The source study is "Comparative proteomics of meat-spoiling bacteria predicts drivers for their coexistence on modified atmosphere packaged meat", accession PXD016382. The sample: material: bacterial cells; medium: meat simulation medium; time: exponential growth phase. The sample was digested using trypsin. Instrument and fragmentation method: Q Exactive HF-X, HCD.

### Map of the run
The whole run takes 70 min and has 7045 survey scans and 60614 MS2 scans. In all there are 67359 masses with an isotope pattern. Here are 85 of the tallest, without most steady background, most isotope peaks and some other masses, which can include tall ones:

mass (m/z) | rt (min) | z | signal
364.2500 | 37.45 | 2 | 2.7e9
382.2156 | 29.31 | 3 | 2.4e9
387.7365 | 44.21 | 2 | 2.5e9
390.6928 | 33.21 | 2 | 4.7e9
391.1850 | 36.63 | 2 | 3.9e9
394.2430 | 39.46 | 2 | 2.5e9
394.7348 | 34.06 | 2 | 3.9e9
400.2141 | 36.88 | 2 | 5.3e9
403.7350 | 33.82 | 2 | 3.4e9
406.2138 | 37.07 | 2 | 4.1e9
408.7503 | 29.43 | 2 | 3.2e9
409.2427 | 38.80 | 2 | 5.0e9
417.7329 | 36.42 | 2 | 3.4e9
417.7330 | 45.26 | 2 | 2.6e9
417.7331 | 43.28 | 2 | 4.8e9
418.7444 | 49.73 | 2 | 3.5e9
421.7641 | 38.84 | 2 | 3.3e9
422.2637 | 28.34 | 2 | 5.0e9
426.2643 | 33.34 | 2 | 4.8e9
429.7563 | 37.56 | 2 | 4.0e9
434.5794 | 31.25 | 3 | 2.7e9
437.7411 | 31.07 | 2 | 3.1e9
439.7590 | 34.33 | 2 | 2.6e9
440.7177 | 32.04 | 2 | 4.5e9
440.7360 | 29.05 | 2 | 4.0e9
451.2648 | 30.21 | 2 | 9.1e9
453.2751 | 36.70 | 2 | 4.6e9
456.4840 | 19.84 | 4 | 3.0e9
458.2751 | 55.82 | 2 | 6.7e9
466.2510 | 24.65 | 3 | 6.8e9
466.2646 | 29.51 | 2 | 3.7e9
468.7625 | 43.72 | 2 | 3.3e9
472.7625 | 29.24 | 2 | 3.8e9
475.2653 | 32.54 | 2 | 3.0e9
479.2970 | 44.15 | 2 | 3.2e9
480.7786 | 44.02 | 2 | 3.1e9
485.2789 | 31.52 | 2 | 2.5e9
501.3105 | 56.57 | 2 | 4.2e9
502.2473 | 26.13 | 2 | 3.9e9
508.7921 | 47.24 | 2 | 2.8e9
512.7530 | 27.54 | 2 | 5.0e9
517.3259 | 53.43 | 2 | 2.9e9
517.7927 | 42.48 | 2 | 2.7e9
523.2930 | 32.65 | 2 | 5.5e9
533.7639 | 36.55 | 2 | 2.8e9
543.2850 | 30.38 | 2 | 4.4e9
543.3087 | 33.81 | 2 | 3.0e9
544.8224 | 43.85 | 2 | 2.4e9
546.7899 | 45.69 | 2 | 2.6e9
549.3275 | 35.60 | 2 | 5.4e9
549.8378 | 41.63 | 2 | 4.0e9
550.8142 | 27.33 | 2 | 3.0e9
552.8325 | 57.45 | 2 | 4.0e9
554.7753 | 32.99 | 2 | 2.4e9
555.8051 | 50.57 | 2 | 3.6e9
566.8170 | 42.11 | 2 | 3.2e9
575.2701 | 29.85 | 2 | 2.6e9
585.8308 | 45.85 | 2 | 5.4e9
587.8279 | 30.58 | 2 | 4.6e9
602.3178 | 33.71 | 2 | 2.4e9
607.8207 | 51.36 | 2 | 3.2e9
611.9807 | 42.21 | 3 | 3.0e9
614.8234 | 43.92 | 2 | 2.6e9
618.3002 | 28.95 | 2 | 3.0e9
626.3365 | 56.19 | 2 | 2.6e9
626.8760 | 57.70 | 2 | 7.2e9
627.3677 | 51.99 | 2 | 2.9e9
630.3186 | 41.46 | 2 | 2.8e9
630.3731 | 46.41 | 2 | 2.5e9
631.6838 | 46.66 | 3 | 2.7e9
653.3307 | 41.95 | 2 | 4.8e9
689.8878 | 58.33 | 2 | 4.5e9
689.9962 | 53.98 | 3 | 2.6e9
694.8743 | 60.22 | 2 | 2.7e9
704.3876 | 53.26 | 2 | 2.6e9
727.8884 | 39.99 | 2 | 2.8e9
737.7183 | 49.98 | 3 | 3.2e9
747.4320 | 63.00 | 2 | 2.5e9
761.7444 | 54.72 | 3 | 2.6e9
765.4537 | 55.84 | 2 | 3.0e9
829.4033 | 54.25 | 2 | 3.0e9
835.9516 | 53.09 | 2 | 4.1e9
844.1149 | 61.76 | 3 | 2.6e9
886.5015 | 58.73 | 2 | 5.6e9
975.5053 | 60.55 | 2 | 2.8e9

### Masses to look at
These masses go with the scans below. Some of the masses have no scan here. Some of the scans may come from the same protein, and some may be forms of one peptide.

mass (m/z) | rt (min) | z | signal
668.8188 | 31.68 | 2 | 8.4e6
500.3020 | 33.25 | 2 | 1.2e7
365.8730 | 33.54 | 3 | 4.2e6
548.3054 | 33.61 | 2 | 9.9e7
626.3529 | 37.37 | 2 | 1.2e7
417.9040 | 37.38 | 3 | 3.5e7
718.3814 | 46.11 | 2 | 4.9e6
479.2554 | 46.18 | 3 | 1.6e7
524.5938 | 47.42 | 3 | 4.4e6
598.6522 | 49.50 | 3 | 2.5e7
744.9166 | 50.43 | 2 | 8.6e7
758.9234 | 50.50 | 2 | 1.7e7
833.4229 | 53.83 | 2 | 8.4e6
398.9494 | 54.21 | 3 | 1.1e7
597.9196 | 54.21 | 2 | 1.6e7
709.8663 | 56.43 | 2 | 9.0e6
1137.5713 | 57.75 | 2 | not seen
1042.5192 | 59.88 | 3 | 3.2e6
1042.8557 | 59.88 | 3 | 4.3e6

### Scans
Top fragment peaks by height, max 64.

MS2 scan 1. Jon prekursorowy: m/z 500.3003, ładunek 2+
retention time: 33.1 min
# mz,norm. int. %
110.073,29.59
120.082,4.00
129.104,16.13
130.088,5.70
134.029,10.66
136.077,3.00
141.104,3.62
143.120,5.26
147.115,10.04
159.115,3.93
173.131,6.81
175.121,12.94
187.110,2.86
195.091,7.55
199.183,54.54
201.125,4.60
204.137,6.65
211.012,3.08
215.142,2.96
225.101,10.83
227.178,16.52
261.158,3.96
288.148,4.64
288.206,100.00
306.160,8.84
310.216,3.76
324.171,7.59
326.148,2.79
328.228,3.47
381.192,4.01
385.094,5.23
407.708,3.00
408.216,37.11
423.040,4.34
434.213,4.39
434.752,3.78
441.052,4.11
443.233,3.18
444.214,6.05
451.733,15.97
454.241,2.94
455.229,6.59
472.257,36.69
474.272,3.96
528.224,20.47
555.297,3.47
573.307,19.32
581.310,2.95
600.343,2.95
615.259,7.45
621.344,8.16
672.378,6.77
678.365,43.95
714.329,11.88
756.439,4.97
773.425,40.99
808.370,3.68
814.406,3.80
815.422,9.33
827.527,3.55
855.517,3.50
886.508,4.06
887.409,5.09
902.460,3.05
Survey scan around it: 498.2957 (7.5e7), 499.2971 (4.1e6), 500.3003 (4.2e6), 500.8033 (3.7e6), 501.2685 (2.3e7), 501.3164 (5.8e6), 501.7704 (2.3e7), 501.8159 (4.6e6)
Possible identities:
- IITVTPNNK | 99%
Interpreted peaks:
y1	147.115
y2	261.158
y4	472.257
y5	573.307
y6	672.378
y7	773.425
y8	886.508
b2	227.178
b3	328.228
y1-H2O	129.104
y1-NH3	130.088
y4-NH3	455.229
y5-H2O	555.297
y8-H2O++	434.752
b3-H2O	310.216
a2	199.183
internal-PNN	326.148
Probable co-eluting peptide: VSHGFADIR/2 at m/z 501.27, with y1 175.121, b2 187.110, y2 288.206, b3 324.171, b4 381.192, y4 474.272, y5 621.344, y6 678.365, b7 714.329, y7 815.422, y8 902.460

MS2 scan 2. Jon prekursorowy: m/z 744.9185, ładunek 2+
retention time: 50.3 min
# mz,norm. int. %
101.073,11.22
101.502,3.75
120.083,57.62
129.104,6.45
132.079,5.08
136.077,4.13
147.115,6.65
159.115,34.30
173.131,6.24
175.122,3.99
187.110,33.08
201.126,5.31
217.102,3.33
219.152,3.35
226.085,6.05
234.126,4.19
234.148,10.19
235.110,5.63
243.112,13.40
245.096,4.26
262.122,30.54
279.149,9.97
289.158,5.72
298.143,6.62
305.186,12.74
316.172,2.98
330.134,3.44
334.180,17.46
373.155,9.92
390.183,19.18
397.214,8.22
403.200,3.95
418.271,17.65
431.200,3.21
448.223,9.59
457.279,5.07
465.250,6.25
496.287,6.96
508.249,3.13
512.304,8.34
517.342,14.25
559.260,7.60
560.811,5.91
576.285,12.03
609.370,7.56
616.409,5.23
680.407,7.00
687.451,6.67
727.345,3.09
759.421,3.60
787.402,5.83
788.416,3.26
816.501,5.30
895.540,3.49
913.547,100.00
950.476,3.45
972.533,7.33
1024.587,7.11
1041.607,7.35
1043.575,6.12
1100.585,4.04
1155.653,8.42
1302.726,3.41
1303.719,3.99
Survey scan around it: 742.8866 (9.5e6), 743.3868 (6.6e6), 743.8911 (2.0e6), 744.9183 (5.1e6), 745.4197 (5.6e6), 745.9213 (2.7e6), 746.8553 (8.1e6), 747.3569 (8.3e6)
Possible identities:
- SVFNQPEAVVLASK | 99%
Interpreted peaks:
y1	147.115
y2	234.148
y3	305.186
y4	418.271
y5	517.342
y6	616.409
y7	687.451
y8	816.501
y9	913.547
y9++	457.279
y10	1041.607
y11	1155.653
y12	1302.726
b2	187.110
b3	334.180
b4	448.223
b5	576.285
y1-H2O	129.104
y9-H2O	895.540
y10-NH3	1024.587
y10-H2O++	512.304
b3-H2O	316.172
b4-NH3	431.200
b5-NH3	559.260
a2	159.115
internal-FN-CO	234.126
internal-NQ	243.112
internal-FN	262.122
internal-PEA	298.143
internal-FNQ	390.183
internal-PEAV	397.214
internal-PEAVV	496.287
internal-PEAVVL	609.370
immonium Q	101.073
immonium F	120.083
y12 M+1	1303.719

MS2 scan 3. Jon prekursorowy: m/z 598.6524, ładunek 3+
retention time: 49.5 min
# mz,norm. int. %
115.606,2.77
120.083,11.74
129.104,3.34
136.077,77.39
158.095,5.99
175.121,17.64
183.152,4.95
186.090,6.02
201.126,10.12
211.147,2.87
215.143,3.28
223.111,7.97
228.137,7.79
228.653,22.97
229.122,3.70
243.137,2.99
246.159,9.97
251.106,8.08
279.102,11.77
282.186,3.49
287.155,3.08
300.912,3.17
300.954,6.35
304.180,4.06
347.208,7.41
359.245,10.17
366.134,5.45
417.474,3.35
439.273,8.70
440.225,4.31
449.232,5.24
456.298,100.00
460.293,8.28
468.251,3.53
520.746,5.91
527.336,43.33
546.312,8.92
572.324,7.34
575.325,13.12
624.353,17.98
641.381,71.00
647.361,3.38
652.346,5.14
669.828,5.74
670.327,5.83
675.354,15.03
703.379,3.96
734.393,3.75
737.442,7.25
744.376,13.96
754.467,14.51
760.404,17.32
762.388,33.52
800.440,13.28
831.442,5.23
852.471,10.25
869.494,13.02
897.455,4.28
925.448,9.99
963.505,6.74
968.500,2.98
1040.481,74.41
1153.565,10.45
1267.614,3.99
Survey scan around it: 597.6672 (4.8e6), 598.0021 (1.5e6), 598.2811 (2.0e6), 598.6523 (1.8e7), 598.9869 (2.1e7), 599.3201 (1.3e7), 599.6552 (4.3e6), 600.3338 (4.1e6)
Possible identities:
- KGTWVIDYAGQDLTAR | 99%
Interpreted peaks:
y1	175.121
y2	246.159
y3	347.208
y4	460.293
y5	575.325
y6	703.379
y7	760.404
y8	831.442
b5	572.324
b7	800.440
b8	963.505
y1-NH3	158.095
y12-H2O++	652.346
immonium Y	136.077

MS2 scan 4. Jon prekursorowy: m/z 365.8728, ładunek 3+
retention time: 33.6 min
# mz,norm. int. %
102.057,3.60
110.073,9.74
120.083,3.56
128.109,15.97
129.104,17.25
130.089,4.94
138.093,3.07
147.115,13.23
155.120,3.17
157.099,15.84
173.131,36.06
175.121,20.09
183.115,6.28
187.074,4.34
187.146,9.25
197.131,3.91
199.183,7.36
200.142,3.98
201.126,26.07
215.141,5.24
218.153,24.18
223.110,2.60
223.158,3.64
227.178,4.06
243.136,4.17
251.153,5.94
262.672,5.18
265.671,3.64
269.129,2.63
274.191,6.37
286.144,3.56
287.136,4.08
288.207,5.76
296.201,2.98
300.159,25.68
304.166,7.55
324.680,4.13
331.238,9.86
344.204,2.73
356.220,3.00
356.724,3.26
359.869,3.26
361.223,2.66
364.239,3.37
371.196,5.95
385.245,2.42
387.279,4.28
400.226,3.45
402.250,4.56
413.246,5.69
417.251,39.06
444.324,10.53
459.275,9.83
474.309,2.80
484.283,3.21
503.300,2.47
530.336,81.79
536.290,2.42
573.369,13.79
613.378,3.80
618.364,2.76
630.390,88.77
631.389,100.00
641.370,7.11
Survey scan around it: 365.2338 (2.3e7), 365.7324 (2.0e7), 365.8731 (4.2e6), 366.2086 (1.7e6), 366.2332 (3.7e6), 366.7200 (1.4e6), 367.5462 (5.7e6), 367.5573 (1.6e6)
Possible identities:
- HLIDGTGNLR | 90%
Interpreted peaks:
y1	175.121
y2	288.207
y3	402.250
y4	459.275
b2	251.153
b3	364.239
b5	536.290
a2	223.158
prec-H2O+++	359.869
immonium H	110.073

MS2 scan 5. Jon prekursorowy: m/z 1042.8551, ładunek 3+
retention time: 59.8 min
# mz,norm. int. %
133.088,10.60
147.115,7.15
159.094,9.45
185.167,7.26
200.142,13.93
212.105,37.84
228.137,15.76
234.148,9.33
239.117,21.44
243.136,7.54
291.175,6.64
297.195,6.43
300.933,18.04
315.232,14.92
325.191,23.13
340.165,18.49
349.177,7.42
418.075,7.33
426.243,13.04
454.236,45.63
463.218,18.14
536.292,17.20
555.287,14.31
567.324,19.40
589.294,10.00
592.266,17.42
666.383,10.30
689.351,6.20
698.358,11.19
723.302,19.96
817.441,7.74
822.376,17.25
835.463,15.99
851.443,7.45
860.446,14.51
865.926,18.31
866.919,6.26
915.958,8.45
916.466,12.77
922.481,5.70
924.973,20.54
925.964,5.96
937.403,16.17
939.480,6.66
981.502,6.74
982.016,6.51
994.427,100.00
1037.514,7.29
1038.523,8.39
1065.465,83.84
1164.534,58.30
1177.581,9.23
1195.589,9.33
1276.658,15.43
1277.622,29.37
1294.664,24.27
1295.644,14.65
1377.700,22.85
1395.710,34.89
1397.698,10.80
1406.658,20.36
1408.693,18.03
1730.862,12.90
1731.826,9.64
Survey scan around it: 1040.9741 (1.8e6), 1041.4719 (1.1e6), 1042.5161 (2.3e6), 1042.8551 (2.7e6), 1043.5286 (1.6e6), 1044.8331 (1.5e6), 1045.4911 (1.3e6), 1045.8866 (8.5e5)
Possible identities:
- THTPVWLSDGTVTPNIEIVAGDVMENDSK via the M+1 peak | 99%
Interpreted peaks:
y1	147.115
y2	234.148
y3	349.177
y4	463.218
y5	592.266
y6	723.302
y7	822.376
y8	937.403
y9	994.427
y10	1065.465
y11	1164.534
y12	1277.622
y13	1406.658
y16	1730.862
y16++	865.926
y17++	916.466
y24++	1295.644
b2	239.117
b3	340.165
b5	536.292
b7	835.463
b8	922.481
b9	1037.514
b11	1195.589
b12	1294.664
b13	1395.710
b13++	698.358
b16++	860.446
b17++	924.973
b18++	981.502
b7-H2O	817.441
b11-H2O	1177.581
b11-H2O++	589.294
b12-H2O	1276.658
b13-H2O	1377.700
b13-H2O++	689.351
b16-H2O++	851.443
b17-H2O++	915.958
internal-NI-CO	200.142
internal-PN	212.105
internal-NI	228.137
internal-IE	243.136
internal-PNI	325.191
internal-TPNI	426.243
internal-PNIE	454.236
internal-PNIEI	567.324
immonium W	159.094
b9 M+1	1038.523

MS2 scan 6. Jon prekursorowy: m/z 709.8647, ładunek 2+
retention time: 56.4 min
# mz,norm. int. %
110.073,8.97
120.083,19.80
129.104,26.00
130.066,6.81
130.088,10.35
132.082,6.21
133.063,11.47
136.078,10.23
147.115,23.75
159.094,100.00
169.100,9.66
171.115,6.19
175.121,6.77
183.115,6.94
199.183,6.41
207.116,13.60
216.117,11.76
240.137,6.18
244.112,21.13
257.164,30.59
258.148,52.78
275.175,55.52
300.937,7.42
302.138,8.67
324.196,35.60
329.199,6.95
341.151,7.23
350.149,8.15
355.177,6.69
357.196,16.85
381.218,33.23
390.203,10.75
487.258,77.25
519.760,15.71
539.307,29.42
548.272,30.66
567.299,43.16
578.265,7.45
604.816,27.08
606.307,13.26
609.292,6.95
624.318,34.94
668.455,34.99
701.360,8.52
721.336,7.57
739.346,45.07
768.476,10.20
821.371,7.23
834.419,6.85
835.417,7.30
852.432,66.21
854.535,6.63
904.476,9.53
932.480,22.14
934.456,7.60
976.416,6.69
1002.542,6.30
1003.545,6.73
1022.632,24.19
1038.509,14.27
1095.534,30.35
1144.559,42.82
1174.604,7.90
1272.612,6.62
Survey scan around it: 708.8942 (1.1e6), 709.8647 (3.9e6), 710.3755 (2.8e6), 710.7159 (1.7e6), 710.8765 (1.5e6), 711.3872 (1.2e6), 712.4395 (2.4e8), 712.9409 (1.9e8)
Possible identities:
- [-17.0265]-QVLGWLDHPDQK | 99%
Interpreted peaks:
y1	147.115
y2	275.175
y3	390.203
y4	487.258
y5	624.318
y6	739.346
y7	852.432
y8	1038.509
y8++	519.760
y9	1095.534
y9++	548.272
y10++	604.816
b3	324.196
b4	381.218
b5	567.299
b8	932.480
b10	1144.559
b11	1272.612
y1-H2O	129.104
y1-NH3	130.088
y2-H2O	257.164
y2-NH3	258.148
y5-H2O	606.307
y6-H2O	721.336
y7-H2O	834.419
a2	183.115
a5	539.307
a8	904.476
internal-LG	171.115
internal-GW-CO	216.117
internal-GW	244.112
internal-PDQ	341.151
internal-DHP	350.149
internal-LGW	357.196
immonium H	110.073
immonium W	159.094
y7-H2O M+1	835.417

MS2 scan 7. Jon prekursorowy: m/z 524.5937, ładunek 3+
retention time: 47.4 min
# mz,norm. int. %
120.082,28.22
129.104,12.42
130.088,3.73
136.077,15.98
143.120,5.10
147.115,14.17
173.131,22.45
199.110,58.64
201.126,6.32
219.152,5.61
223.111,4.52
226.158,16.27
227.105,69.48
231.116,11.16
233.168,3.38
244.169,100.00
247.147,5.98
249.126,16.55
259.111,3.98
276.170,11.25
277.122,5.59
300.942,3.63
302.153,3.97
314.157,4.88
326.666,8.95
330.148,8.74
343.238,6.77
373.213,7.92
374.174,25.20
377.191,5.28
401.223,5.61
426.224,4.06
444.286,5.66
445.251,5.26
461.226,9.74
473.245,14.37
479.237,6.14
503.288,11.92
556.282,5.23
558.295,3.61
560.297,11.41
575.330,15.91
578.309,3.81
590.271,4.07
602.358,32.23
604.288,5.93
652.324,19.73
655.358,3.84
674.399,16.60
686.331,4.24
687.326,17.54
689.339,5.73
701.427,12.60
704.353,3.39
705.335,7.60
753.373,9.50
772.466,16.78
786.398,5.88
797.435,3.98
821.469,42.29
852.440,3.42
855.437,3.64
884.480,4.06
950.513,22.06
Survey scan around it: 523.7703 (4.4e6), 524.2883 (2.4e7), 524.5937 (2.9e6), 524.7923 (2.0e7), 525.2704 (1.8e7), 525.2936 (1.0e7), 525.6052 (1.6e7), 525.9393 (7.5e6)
Possible identities:
- SLDNTWHVLDDTR | 45%
- anything else | 55%
Interpreted peaks:
y2	276.170
y7	855.437
y11++	686.331
b2	201.126
y3-NH3	374.174
a2	173.131

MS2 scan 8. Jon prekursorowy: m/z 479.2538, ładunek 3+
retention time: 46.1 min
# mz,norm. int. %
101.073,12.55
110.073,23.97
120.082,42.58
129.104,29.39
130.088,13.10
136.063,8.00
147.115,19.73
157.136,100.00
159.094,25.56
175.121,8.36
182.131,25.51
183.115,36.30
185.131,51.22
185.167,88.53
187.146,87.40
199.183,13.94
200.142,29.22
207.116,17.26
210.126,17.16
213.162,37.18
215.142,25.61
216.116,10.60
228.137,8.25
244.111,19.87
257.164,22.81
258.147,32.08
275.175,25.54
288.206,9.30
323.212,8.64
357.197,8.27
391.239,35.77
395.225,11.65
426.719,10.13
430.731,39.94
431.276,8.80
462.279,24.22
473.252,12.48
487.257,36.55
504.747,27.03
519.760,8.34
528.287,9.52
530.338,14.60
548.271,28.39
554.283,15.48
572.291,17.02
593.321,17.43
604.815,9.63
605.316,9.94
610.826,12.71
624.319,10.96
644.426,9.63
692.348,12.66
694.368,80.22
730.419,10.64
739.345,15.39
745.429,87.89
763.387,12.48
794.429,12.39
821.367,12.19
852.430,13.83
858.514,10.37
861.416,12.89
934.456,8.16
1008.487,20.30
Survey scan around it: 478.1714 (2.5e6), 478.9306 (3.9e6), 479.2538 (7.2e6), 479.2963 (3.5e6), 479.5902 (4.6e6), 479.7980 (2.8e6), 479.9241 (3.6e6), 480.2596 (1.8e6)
Relative to scan 6, this peptide measures about 17.02 Da heavier. Shared peaks include that scan's y2, y4, y5, y6, y7, y8++, y9++ and y10++.
Possible identities:
- QVLGWLDHPDQK | 99%
Interpreted peaks:
y1	147.115
y2	275.175
y4	487.257
y5	624.319
y6	739.345
y7	852.430
y7++	426.719
y8++	519.760
y9++	548.271
y10++	604.815
b2	228.137
y1-H2O	129.104
y1-NH3	130.088
y2-H2O	257.164
y2-NH3	258.147
b2-H2O	210.126
b3-H2O	323.212
b7-H2O	794.429
b10-H2O++	572.291
a1	101.073
a2	200.142
prec-H2O+++	473.252
internal-LGW	357.197
immonium H	110.073
immonium W	159.094
y10++ M+1	605.316

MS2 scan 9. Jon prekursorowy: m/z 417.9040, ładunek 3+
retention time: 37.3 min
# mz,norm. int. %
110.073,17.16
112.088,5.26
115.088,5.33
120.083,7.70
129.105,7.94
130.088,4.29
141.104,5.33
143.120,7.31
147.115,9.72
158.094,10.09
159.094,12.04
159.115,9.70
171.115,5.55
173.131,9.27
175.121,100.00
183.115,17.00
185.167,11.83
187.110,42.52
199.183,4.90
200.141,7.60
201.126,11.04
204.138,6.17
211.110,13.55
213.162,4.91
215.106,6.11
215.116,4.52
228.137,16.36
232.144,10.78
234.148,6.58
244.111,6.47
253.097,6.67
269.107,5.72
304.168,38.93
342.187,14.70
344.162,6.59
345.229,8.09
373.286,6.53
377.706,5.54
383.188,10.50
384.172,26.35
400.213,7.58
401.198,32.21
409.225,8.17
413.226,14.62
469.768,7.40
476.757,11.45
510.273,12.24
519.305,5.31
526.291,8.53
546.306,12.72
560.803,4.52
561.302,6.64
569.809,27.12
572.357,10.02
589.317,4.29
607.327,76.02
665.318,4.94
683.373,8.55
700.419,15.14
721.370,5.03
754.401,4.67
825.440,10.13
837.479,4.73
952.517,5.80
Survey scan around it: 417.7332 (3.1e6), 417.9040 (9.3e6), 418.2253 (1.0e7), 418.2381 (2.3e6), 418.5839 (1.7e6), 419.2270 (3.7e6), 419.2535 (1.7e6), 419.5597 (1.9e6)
Possible identities:
- ISVDHQNLIGR | 99%
Interpreted peaks:
y1	175.121
y2	232.144
y3	345.229
y5	572.357
y6	700.419
y7	837.479
y8	952.517
y8++	476.757
y9++	526.291
y10++	569.809
b2	201.126
y1-NH3	158.094
y2-NH3	215.116
y10-H2O++	560.803
y10-NH3++	561.302
b2-H2O	183.115
a2	173.131
immonium H	110.073
immonium R-NH3	112.088
Probable co-eluting peptide: LNPTSFR/2 at m/z 417.73, with b2 228.137, y3 409.225, y4 510.273, y5 607.327, y6 721.370

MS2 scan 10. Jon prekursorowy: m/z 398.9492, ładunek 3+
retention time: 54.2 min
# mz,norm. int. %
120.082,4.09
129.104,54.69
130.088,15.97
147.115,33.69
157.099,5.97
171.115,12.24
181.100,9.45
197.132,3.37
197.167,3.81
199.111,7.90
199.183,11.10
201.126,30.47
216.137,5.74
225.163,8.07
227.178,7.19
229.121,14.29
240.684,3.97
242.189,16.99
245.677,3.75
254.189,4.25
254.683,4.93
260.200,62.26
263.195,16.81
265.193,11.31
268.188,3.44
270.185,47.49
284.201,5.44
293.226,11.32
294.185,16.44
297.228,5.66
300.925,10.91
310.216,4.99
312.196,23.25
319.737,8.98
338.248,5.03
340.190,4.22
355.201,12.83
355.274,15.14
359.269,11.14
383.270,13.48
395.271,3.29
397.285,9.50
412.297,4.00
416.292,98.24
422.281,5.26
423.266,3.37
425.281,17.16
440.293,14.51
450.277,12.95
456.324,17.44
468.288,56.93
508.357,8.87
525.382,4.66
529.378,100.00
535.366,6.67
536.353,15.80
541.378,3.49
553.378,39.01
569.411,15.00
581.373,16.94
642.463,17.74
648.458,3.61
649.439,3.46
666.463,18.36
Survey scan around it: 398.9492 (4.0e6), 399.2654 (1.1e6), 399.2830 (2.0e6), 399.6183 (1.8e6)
Possible identities:
- IKPTLILGVLK | 99%
Interpreted peaks:
y1	147.115
y2	260.200
y3	359.269
y4	416.292
y5	529.378
y5++	265.193
y6	642.463
y10++	541.378
b2	242.189
b4	440.293
b5	553.378
b6	666.463
y1-H2O	129.104
y1-NH3	130.088
b2-NH3	225.163
b4-H2O	422.281
b4-NH3	423.266
b5-H2O	535.366
b5-NH3	536.353
b5-H2O++	268.188
b6-H2O	648.458
b6-NH3	649.439
a4	412.297
a5	525.382
internal-GV	157.099
internal-LG	171.115
internal-PT-H2O	181.100
internal-PT	199.111
internal-LI-CO	199.183
internal-LI	227.178
internal-LGV	270.185
internal-ILG	284.201
internal-PTL-H2O	294.185
internal-PTL	312.196
internal-ILGV	383.270
internal-LILG	397.285
internal-PTLI	425.281

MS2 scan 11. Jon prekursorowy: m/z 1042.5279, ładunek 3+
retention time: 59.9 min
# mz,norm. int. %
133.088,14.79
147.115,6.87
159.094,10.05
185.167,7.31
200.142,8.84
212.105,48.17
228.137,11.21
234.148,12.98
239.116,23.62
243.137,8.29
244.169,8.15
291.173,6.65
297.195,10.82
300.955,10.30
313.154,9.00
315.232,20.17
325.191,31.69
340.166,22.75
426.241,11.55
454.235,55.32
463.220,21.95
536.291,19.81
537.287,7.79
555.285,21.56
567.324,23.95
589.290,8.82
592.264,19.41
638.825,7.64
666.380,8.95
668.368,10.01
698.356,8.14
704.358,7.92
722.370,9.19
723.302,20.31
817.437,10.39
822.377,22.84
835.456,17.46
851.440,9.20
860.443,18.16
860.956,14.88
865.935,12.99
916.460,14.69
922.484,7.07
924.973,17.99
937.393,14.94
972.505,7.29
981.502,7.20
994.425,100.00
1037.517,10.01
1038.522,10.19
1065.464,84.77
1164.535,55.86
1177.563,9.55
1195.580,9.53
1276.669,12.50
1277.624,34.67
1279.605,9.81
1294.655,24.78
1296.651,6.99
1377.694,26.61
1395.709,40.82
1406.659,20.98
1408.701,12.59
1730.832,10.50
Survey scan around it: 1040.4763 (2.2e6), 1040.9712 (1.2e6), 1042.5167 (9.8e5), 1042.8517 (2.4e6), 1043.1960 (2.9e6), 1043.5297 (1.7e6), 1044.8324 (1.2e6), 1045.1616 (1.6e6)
Possible identities:
- THTPVWLSDGTVTPNIEIVAGDVMENDSK | 90%
Interpreted peaks:
y1	147.115
y2	234.148
y4	463.220
y5	592.264
y6	723.302
y7	822.377
y8	937.393
y9	994.425
y10	1065.464
y11	1164.535
y12	1277.624
y13	1406.659
y16	1730.832
y16++	865.935
b2	239.116
b3	340.166
b5	536.291
b6	722.370
b7	835.456
b8	922.484
b9	1037.517
b11	1195.580
b12	1294.655
b13	1395.709
b13++	698.356
b16++	860.443
b17++	924.973
b18++	981.502
b6-H2O	704.358
b7-H2O	817.437
b11-H2O	1177.563
b11-H2O++	589.290
b12-H2O++	638.825
b13-H2O	1377.694
b16-H2O++	851.440
b17-NH3++	916.460
b18-H2O++	972.505
internal-NI-CO	200.142
internal-PN	212.105
internal-NI	228.137
internal-IE	243.137
internal-TPN	313.154
internal-PNI	325.191
internal-TPNI	426.241
internal-PNIE	454.235
internal-PNIEI	567.324
immonium W	159.094
b9 M+1	1038.522

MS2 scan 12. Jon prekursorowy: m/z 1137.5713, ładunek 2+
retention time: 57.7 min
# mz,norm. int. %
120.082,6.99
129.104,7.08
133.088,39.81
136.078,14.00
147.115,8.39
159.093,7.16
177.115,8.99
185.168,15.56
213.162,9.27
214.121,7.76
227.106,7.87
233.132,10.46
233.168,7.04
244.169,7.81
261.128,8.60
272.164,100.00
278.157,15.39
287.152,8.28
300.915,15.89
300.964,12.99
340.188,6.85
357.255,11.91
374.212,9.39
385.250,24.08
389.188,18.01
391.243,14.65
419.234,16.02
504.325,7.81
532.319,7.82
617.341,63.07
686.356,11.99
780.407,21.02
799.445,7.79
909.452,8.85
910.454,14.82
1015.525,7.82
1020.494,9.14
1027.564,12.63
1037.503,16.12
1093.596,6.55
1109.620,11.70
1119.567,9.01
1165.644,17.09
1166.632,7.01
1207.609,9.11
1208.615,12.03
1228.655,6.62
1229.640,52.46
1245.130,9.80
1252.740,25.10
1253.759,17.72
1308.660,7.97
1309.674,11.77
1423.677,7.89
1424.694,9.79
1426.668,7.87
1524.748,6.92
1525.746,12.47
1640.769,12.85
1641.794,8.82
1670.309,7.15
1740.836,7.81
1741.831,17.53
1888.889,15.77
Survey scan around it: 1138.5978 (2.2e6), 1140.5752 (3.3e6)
Possible identities:
- TGIIFTDTDTAVQEYPELMK via the M+2 peak | 98%
Interpreted peaks:
y1	147.115
y2	278.157
y3	391.243
y5	617.341
y6	780.407
y7	909.452
y8	1037.503
y10	1207.609
y11	1308.660
y13	1524.748
y15	1740.836
b3	272.164
b4	385.250
b5	532.319
y1-H2O	129.104
y2-NH3	261.128
y3-NH3	374.212
y8-NH3	1020.494
a3	244.169
a4	357.255
a5	504.325
internal-PEL	340.188
immonium F	120.082
immonium Y	136.078
y7 M+1	910.454
y10 M+1	1208.615
y11 M+1	1309.674
y13 M+1	1525.746
y15 M+1	1741.831

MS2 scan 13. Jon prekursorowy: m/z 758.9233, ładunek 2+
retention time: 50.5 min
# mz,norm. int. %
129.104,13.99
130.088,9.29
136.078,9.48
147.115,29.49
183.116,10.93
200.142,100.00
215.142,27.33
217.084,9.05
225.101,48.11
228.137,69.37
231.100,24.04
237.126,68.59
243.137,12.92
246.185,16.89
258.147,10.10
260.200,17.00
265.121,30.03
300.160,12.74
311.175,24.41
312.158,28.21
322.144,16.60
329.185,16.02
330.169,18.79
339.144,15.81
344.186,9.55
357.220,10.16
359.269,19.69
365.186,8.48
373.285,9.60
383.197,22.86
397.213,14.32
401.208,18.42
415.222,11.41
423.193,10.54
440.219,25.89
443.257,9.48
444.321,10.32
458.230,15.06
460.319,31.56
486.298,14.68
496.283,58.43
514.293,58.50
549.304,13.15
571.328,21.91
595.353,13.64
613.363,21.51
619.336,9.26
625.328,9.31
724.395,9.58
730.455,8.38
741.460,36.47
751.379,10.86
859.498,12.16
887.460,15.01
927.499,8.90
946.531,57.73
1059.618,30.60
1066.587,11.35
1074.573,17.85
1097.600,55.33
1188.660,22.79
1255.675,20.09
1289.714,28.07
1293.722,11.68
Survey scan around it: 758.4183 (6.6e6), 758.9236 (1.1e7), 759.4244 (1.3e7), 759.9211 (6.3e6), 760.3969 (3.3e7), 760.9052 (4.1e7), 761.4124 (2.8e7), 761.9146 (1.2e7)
Possible identities:
- NLTEISENTAAIIK | 99%
Interpreted peaks:
y1	147.115
y2	260.200
y3	373.285
y4	444.321
y7	730.455
y8	859.498
y9	946.531
y10	1059.618
y11	1188.660
y12	1289.714
b2	228.137
b3	329.185
b4	458.230
y1-H2O	129.104
y1-NH3	130.088
y7-NH3++	357.220
b3-H2O	311.175
b3-NH3	312.158
b4-H2O	440.219
a2	200.142
internal-EIS	330.169
internal-LTE	344.186

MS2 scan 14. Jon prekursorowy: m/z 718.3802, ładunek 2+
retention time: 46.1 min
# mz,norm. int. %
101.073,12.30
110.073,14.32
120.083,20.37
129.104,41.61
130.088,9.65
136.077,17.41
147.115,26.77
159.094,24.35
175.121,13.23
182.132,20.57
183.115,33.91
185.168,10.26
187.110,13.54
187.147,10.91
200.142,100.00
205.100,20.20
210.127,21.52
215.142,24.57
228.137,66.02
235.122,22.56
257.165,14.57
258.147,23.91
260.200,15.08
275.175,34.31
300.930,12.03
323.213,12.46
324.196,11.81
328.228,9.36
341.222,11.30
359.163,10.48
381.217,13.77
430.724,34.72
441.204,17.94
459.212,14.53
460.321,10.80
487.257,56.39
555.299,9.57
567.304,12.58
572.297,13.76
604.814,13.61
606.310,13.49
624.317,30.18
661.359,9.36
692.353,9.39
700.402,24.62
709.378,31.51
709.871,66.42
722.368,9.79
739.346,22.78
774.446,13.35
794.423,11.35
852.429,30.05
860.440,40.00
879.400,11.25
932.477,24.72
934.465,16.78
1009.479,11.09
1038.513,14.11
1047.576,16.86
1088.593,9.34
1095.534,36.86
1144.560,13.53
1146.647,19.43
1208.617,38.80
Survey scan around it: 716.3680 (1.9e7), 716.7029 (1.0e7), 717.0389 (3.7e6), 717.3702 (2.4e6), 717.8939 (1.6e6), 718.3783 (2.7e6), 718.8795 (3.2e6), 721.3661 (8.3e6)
The same neutral mass as scan 8, in a different charge state and at about the same time. The peaks in common include scan 8's b2, y1, y2, y4, y5, y6, y7 and y10++.
Possible identities:
- QVLGWLDHPDQK | 99%
Interpreted peaks:
y1	147.115
y2	275.175
y4	487.257
y5	624.317
y6	739.346
y7	852.429
y8	1038.513
y9	1095.534
y10	1208.617
y10++	604.814
b2	228.137
b3	341.222
y1-H2O	129.104
y1-NH3	130.088
y2-H2O	257.165
y2-NH3	258.147
y5-H2O	606.310
b2-H2O	210.127
b3-H2O	323.213
b3-NH3	324.196
b4-NH3	381.217
b5-NH3	567.304
b7-H2O	794.423
b8-NH3	932.477
b10-NH3	1144.560
a1	101.073
a2	200.142
prec-H2O++	709.378
prec-NH3++	709.871
internal-HP	235.122
immonium H	110.073
immonium W	159.094

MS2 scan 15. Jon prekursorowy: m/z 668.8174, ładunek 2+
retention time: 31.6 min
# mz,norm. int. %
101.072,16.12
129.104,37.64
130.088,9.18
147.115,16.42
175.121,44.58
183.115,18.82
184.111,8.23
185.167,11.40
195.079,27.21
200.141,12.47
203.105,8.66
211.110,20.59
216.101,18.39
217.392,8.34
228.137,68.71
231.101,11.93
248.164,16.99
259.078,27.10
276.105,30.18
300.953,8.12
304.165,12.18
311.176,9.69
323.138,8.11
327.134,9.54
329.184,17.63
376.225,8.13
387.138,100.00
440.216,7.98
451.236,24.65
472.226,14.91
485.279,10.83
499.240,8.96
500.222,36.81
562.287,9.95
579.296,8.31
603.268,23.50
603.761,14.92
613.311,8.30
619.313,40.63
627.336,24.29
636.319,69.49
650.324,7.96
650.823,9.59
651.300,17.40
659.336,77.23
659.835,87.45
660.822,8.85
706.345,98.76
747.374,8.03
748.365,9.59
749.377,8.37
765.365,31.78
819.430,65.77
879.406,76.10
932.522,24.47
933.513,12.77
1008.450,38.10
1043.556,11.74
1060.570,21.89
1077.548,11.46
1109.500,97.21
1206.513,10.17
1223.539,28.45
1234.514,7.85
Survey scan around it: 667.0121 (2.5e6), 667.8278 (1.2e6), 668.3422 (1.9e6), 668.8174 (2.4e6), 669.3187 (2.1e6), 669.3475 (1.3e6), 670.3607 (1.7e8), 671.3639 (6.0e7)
Possible identities:
- INTENEGQFER | 99%
Interpreted peaks:
y1	175.121
y2	304.165
y3	451.236
y4	579.296
y5	636.319
y6	765.365
y7	879.406
y8	1008.450
y9	1109.500
y10	1223.539
b2	228.137
b3	329.184
y10-NH3	1206.513
y10-H2O++	603.268
y10-NH3++	603.761
b2-NH3	211.110
b3-H2O	311.176
b4-H2O	440.216
a2	200.141
immonium Q	101.072
Probable co-eluting peptide: QM[+15.9949]QLLSGGEQTK/2 at m/z 668.34, with y1 147.115, y2 248.164, b2 276.105, y3 376.225, y5 562.287, y6 619.313, y7 706.345, y8 819.430, y9 932.522, y10 1060.570

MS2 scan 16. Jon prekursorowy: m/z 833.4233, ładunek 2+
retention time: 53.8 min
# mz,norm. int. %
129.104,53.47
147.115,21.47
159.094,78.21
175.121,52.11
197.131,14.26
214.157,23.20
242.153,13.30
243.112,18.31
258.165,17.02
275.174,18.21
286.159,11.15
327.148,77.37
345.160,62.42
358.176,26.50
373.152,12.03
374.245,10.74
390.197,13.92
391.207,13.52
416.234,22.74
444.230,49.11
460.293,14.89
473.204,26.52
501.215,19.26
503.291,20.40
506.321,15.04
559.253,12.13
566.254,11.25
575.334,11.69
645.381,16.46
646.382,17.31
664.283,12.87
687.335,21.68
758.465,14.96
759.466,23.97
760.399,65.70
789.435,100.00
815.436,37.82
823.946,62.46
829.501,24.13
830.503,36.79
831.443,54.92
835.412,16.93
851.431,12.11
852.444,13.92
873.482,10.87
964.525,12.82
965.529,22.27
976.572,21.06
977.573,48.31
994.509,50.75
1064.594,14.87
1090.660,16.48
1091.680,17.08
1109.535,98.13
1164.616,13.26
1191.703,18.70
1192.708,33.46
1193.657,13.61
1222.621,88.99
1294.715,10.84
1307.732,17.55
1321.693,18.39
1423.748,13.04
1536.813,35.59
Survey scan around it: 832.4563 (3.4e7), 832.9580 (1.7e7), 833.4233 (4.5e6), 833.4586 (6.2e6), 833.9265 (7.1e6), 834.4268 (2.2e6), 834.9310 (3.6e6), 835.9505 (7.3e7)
Compared with scan 3, the neutral mass is about 128.10 Da lighter. Recurring here: scan 3's y1, y4, y7 and y8. Shifted by that mass: scan 3's b5 to 444.230 (b4 here), b8 to 835.412 (b7 here).
Possible identities:
- GTWVIDYAGQDLTAR | 99%
Interpreted peaks:
y1	175.121
y4	460.293
y7	760.399
y8	831.443
y9	994.509
y10	1109.535
y11	1222.621
y12	1321.693
b3	345.160
b4	444.230
b7	835.412
b3-H2O	327.148
a4	416.234
immonium W	159.094

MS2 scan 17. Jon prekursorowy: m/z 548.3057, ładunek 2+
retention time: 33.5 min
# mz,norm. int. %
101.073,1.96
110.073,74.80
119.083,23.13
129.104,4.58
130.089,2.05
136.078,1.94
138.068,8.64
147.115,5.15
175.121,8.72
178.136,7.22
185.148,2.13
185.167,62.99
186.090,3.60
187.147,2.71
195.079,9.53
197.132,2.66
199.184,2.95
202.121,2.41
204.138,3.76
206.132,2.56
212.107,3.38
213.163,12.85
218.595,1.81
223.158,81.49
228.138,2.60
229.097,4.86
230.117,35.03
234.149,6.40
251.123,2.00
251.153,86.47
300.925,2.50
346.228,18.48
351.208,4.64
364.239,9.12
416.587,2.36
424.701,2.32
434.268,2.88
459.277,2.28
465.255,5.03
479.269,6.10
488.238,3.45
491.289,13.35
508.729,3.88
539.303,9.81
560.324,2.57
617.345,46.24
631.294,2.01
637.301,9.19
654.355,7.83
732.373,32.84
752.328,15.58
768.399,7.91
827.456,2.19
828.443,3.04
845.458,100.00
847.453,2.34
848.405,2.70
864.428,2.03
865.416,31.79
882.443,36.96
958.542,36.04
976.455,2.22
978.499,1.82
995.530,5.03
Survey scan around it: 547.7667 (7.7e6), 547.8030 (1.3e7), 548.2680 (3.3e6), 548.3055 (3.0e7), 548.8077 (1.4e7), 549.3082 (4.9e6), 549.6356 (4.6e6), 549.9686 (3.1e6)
The same neutral mass as scan 4, at another charge and at about the same time. Recurring here: scan 4's b2, b3, y1 and y4.
Possible identities:
- HLIDGTGNLR | 99%
Interpreted peaks:
y1	175.121
y4	459.277
y5	560.324
y6	617.345
y7	732.373
y8	845.458
y9	958.542
b2	251.153
b3	364.239
b4	479.269
y8-H2O	827.456
b3-H2O	346.228
a2	223.158
prec-H2O++	539.303
internal-NL	228.138
immonium H	110.073
Probable co-eluting peptide: TQIDGDNFGK/2 at m/z 547.77, with y1 147.115, y2 204.138, b2 230.117, y3 351.208, y4 465.255, y6 637.301, y7 752.328, y8 865.416

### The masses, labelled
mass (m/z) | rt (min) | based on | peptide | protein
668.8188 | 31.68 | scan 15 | INTENEGQFER | Iron-sulfur cluster assembly protein SufB (A0ABM9V7A9)
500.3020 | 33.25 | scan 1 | IITVTPNNK | tetrahydrofolate synthase (A0A9Q3SUP9)
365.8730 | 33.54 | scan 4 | HLIDGTGNLR | DUF2185 domain-containing protein (A0A9Q3SZ72)
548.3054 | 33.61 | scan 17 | HLIDGTGNLR | DUF2185 domain-containing protein (A0A9Q3SZ72)
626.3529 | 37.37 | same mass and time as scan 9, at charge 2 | ISVDHQNLIGR | tetrahydrofolate synthase (A0A9Q3SUP9)
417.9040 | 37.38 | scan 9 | ISVDHQNLIGR | tetrahydrofolate synthase (A0A9Q3SUP9)
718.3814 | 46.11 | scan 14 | QVLGWLDHPDQK | tetrahydrofolate synthase (A0A9Q3SUP9)
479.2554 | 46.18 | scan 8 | QVLGWLDHPDQK | tetrahydrofolate synthase (A0A9Q3SUP9)
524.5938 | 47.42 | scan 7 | SLDNTWHVLDDTR (only a guess) | tetrahydrofolate synthase (A0A9Q3SUP9), if the peptide is right
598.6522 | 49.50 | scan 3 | KGTWVIDYAGQDLTAR | tetrahydrofolate synthase (A0A9Q3SUP9)
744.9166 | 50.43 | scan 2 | SVFNQPEAVVLASK | DUF2185 domain-containing protein (A0A9Q3SZ72)
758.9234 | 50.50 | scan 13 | NLTEISENTAAIIK | tetrahydrofolate synthase (A0A9Q3SUP9)
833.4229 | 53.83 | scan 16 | GTWVIDYAGQDLTAR | tetrahydrofolate synthase (A0A9Q3SUP9)
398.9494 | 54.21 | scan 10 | IKPTLILGVLK | tetrahydrofolate synthase (A0A9Q3SUP9)
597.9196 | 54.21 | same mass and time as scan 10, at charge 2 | IKPTLILGVLK | tetrahydrofolate synthase (A0A9Q3SUP9)
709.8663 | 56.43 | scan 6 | [-17.0265]-QVLGWLDHPDQK | tetrahydrofolate synthase (A0A9Q3SUP9)
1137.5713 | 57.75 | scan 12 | TGIIFTDTDTAVQEYPELMK via the M+2 peak | Iron-sulfur cluster assembly protein SufB (A0ABM9V7A9)
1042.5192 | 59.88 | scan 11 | THTPVWLSDGTVTPNIEIVAGDVMENDSK | DUF2185 domain-containing protein (A0A9Q3SZ72)
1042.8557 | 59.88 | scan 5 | THTPVWLSDGTVTPNIEIVAGDVMENDSK via the M+1 peak | DUF2185 domain-containing protein (A0A9Q3SZ72)

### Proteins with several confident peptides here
- Scans 1, 3, 6, 8, 9, 10, 13, 14 and 16: 7 peptides of tetrahydrofolate synthase (C122C_1261, A0A9Q3SUP9). These scans cover residues 40-51, 178-218, 341-351 and 369-377 of its 442 residues. Scan 7 may belong here too.
- Scans 2, 4, 5, 11 and 17: 3 peptides of DUF2185 domain-containing protein (C122C_0938, A0A9Q3SZ72). These scans cover residues 3-26 and 103-131 of its 131 residues.
- Scans 12 and 15: 2 peptides of Iron-sulfur cluster assembly protein SufB (C122C_1620, A0ABM9V7A9). These scans cover residues 150-169 and 215-225 of its 476 residues.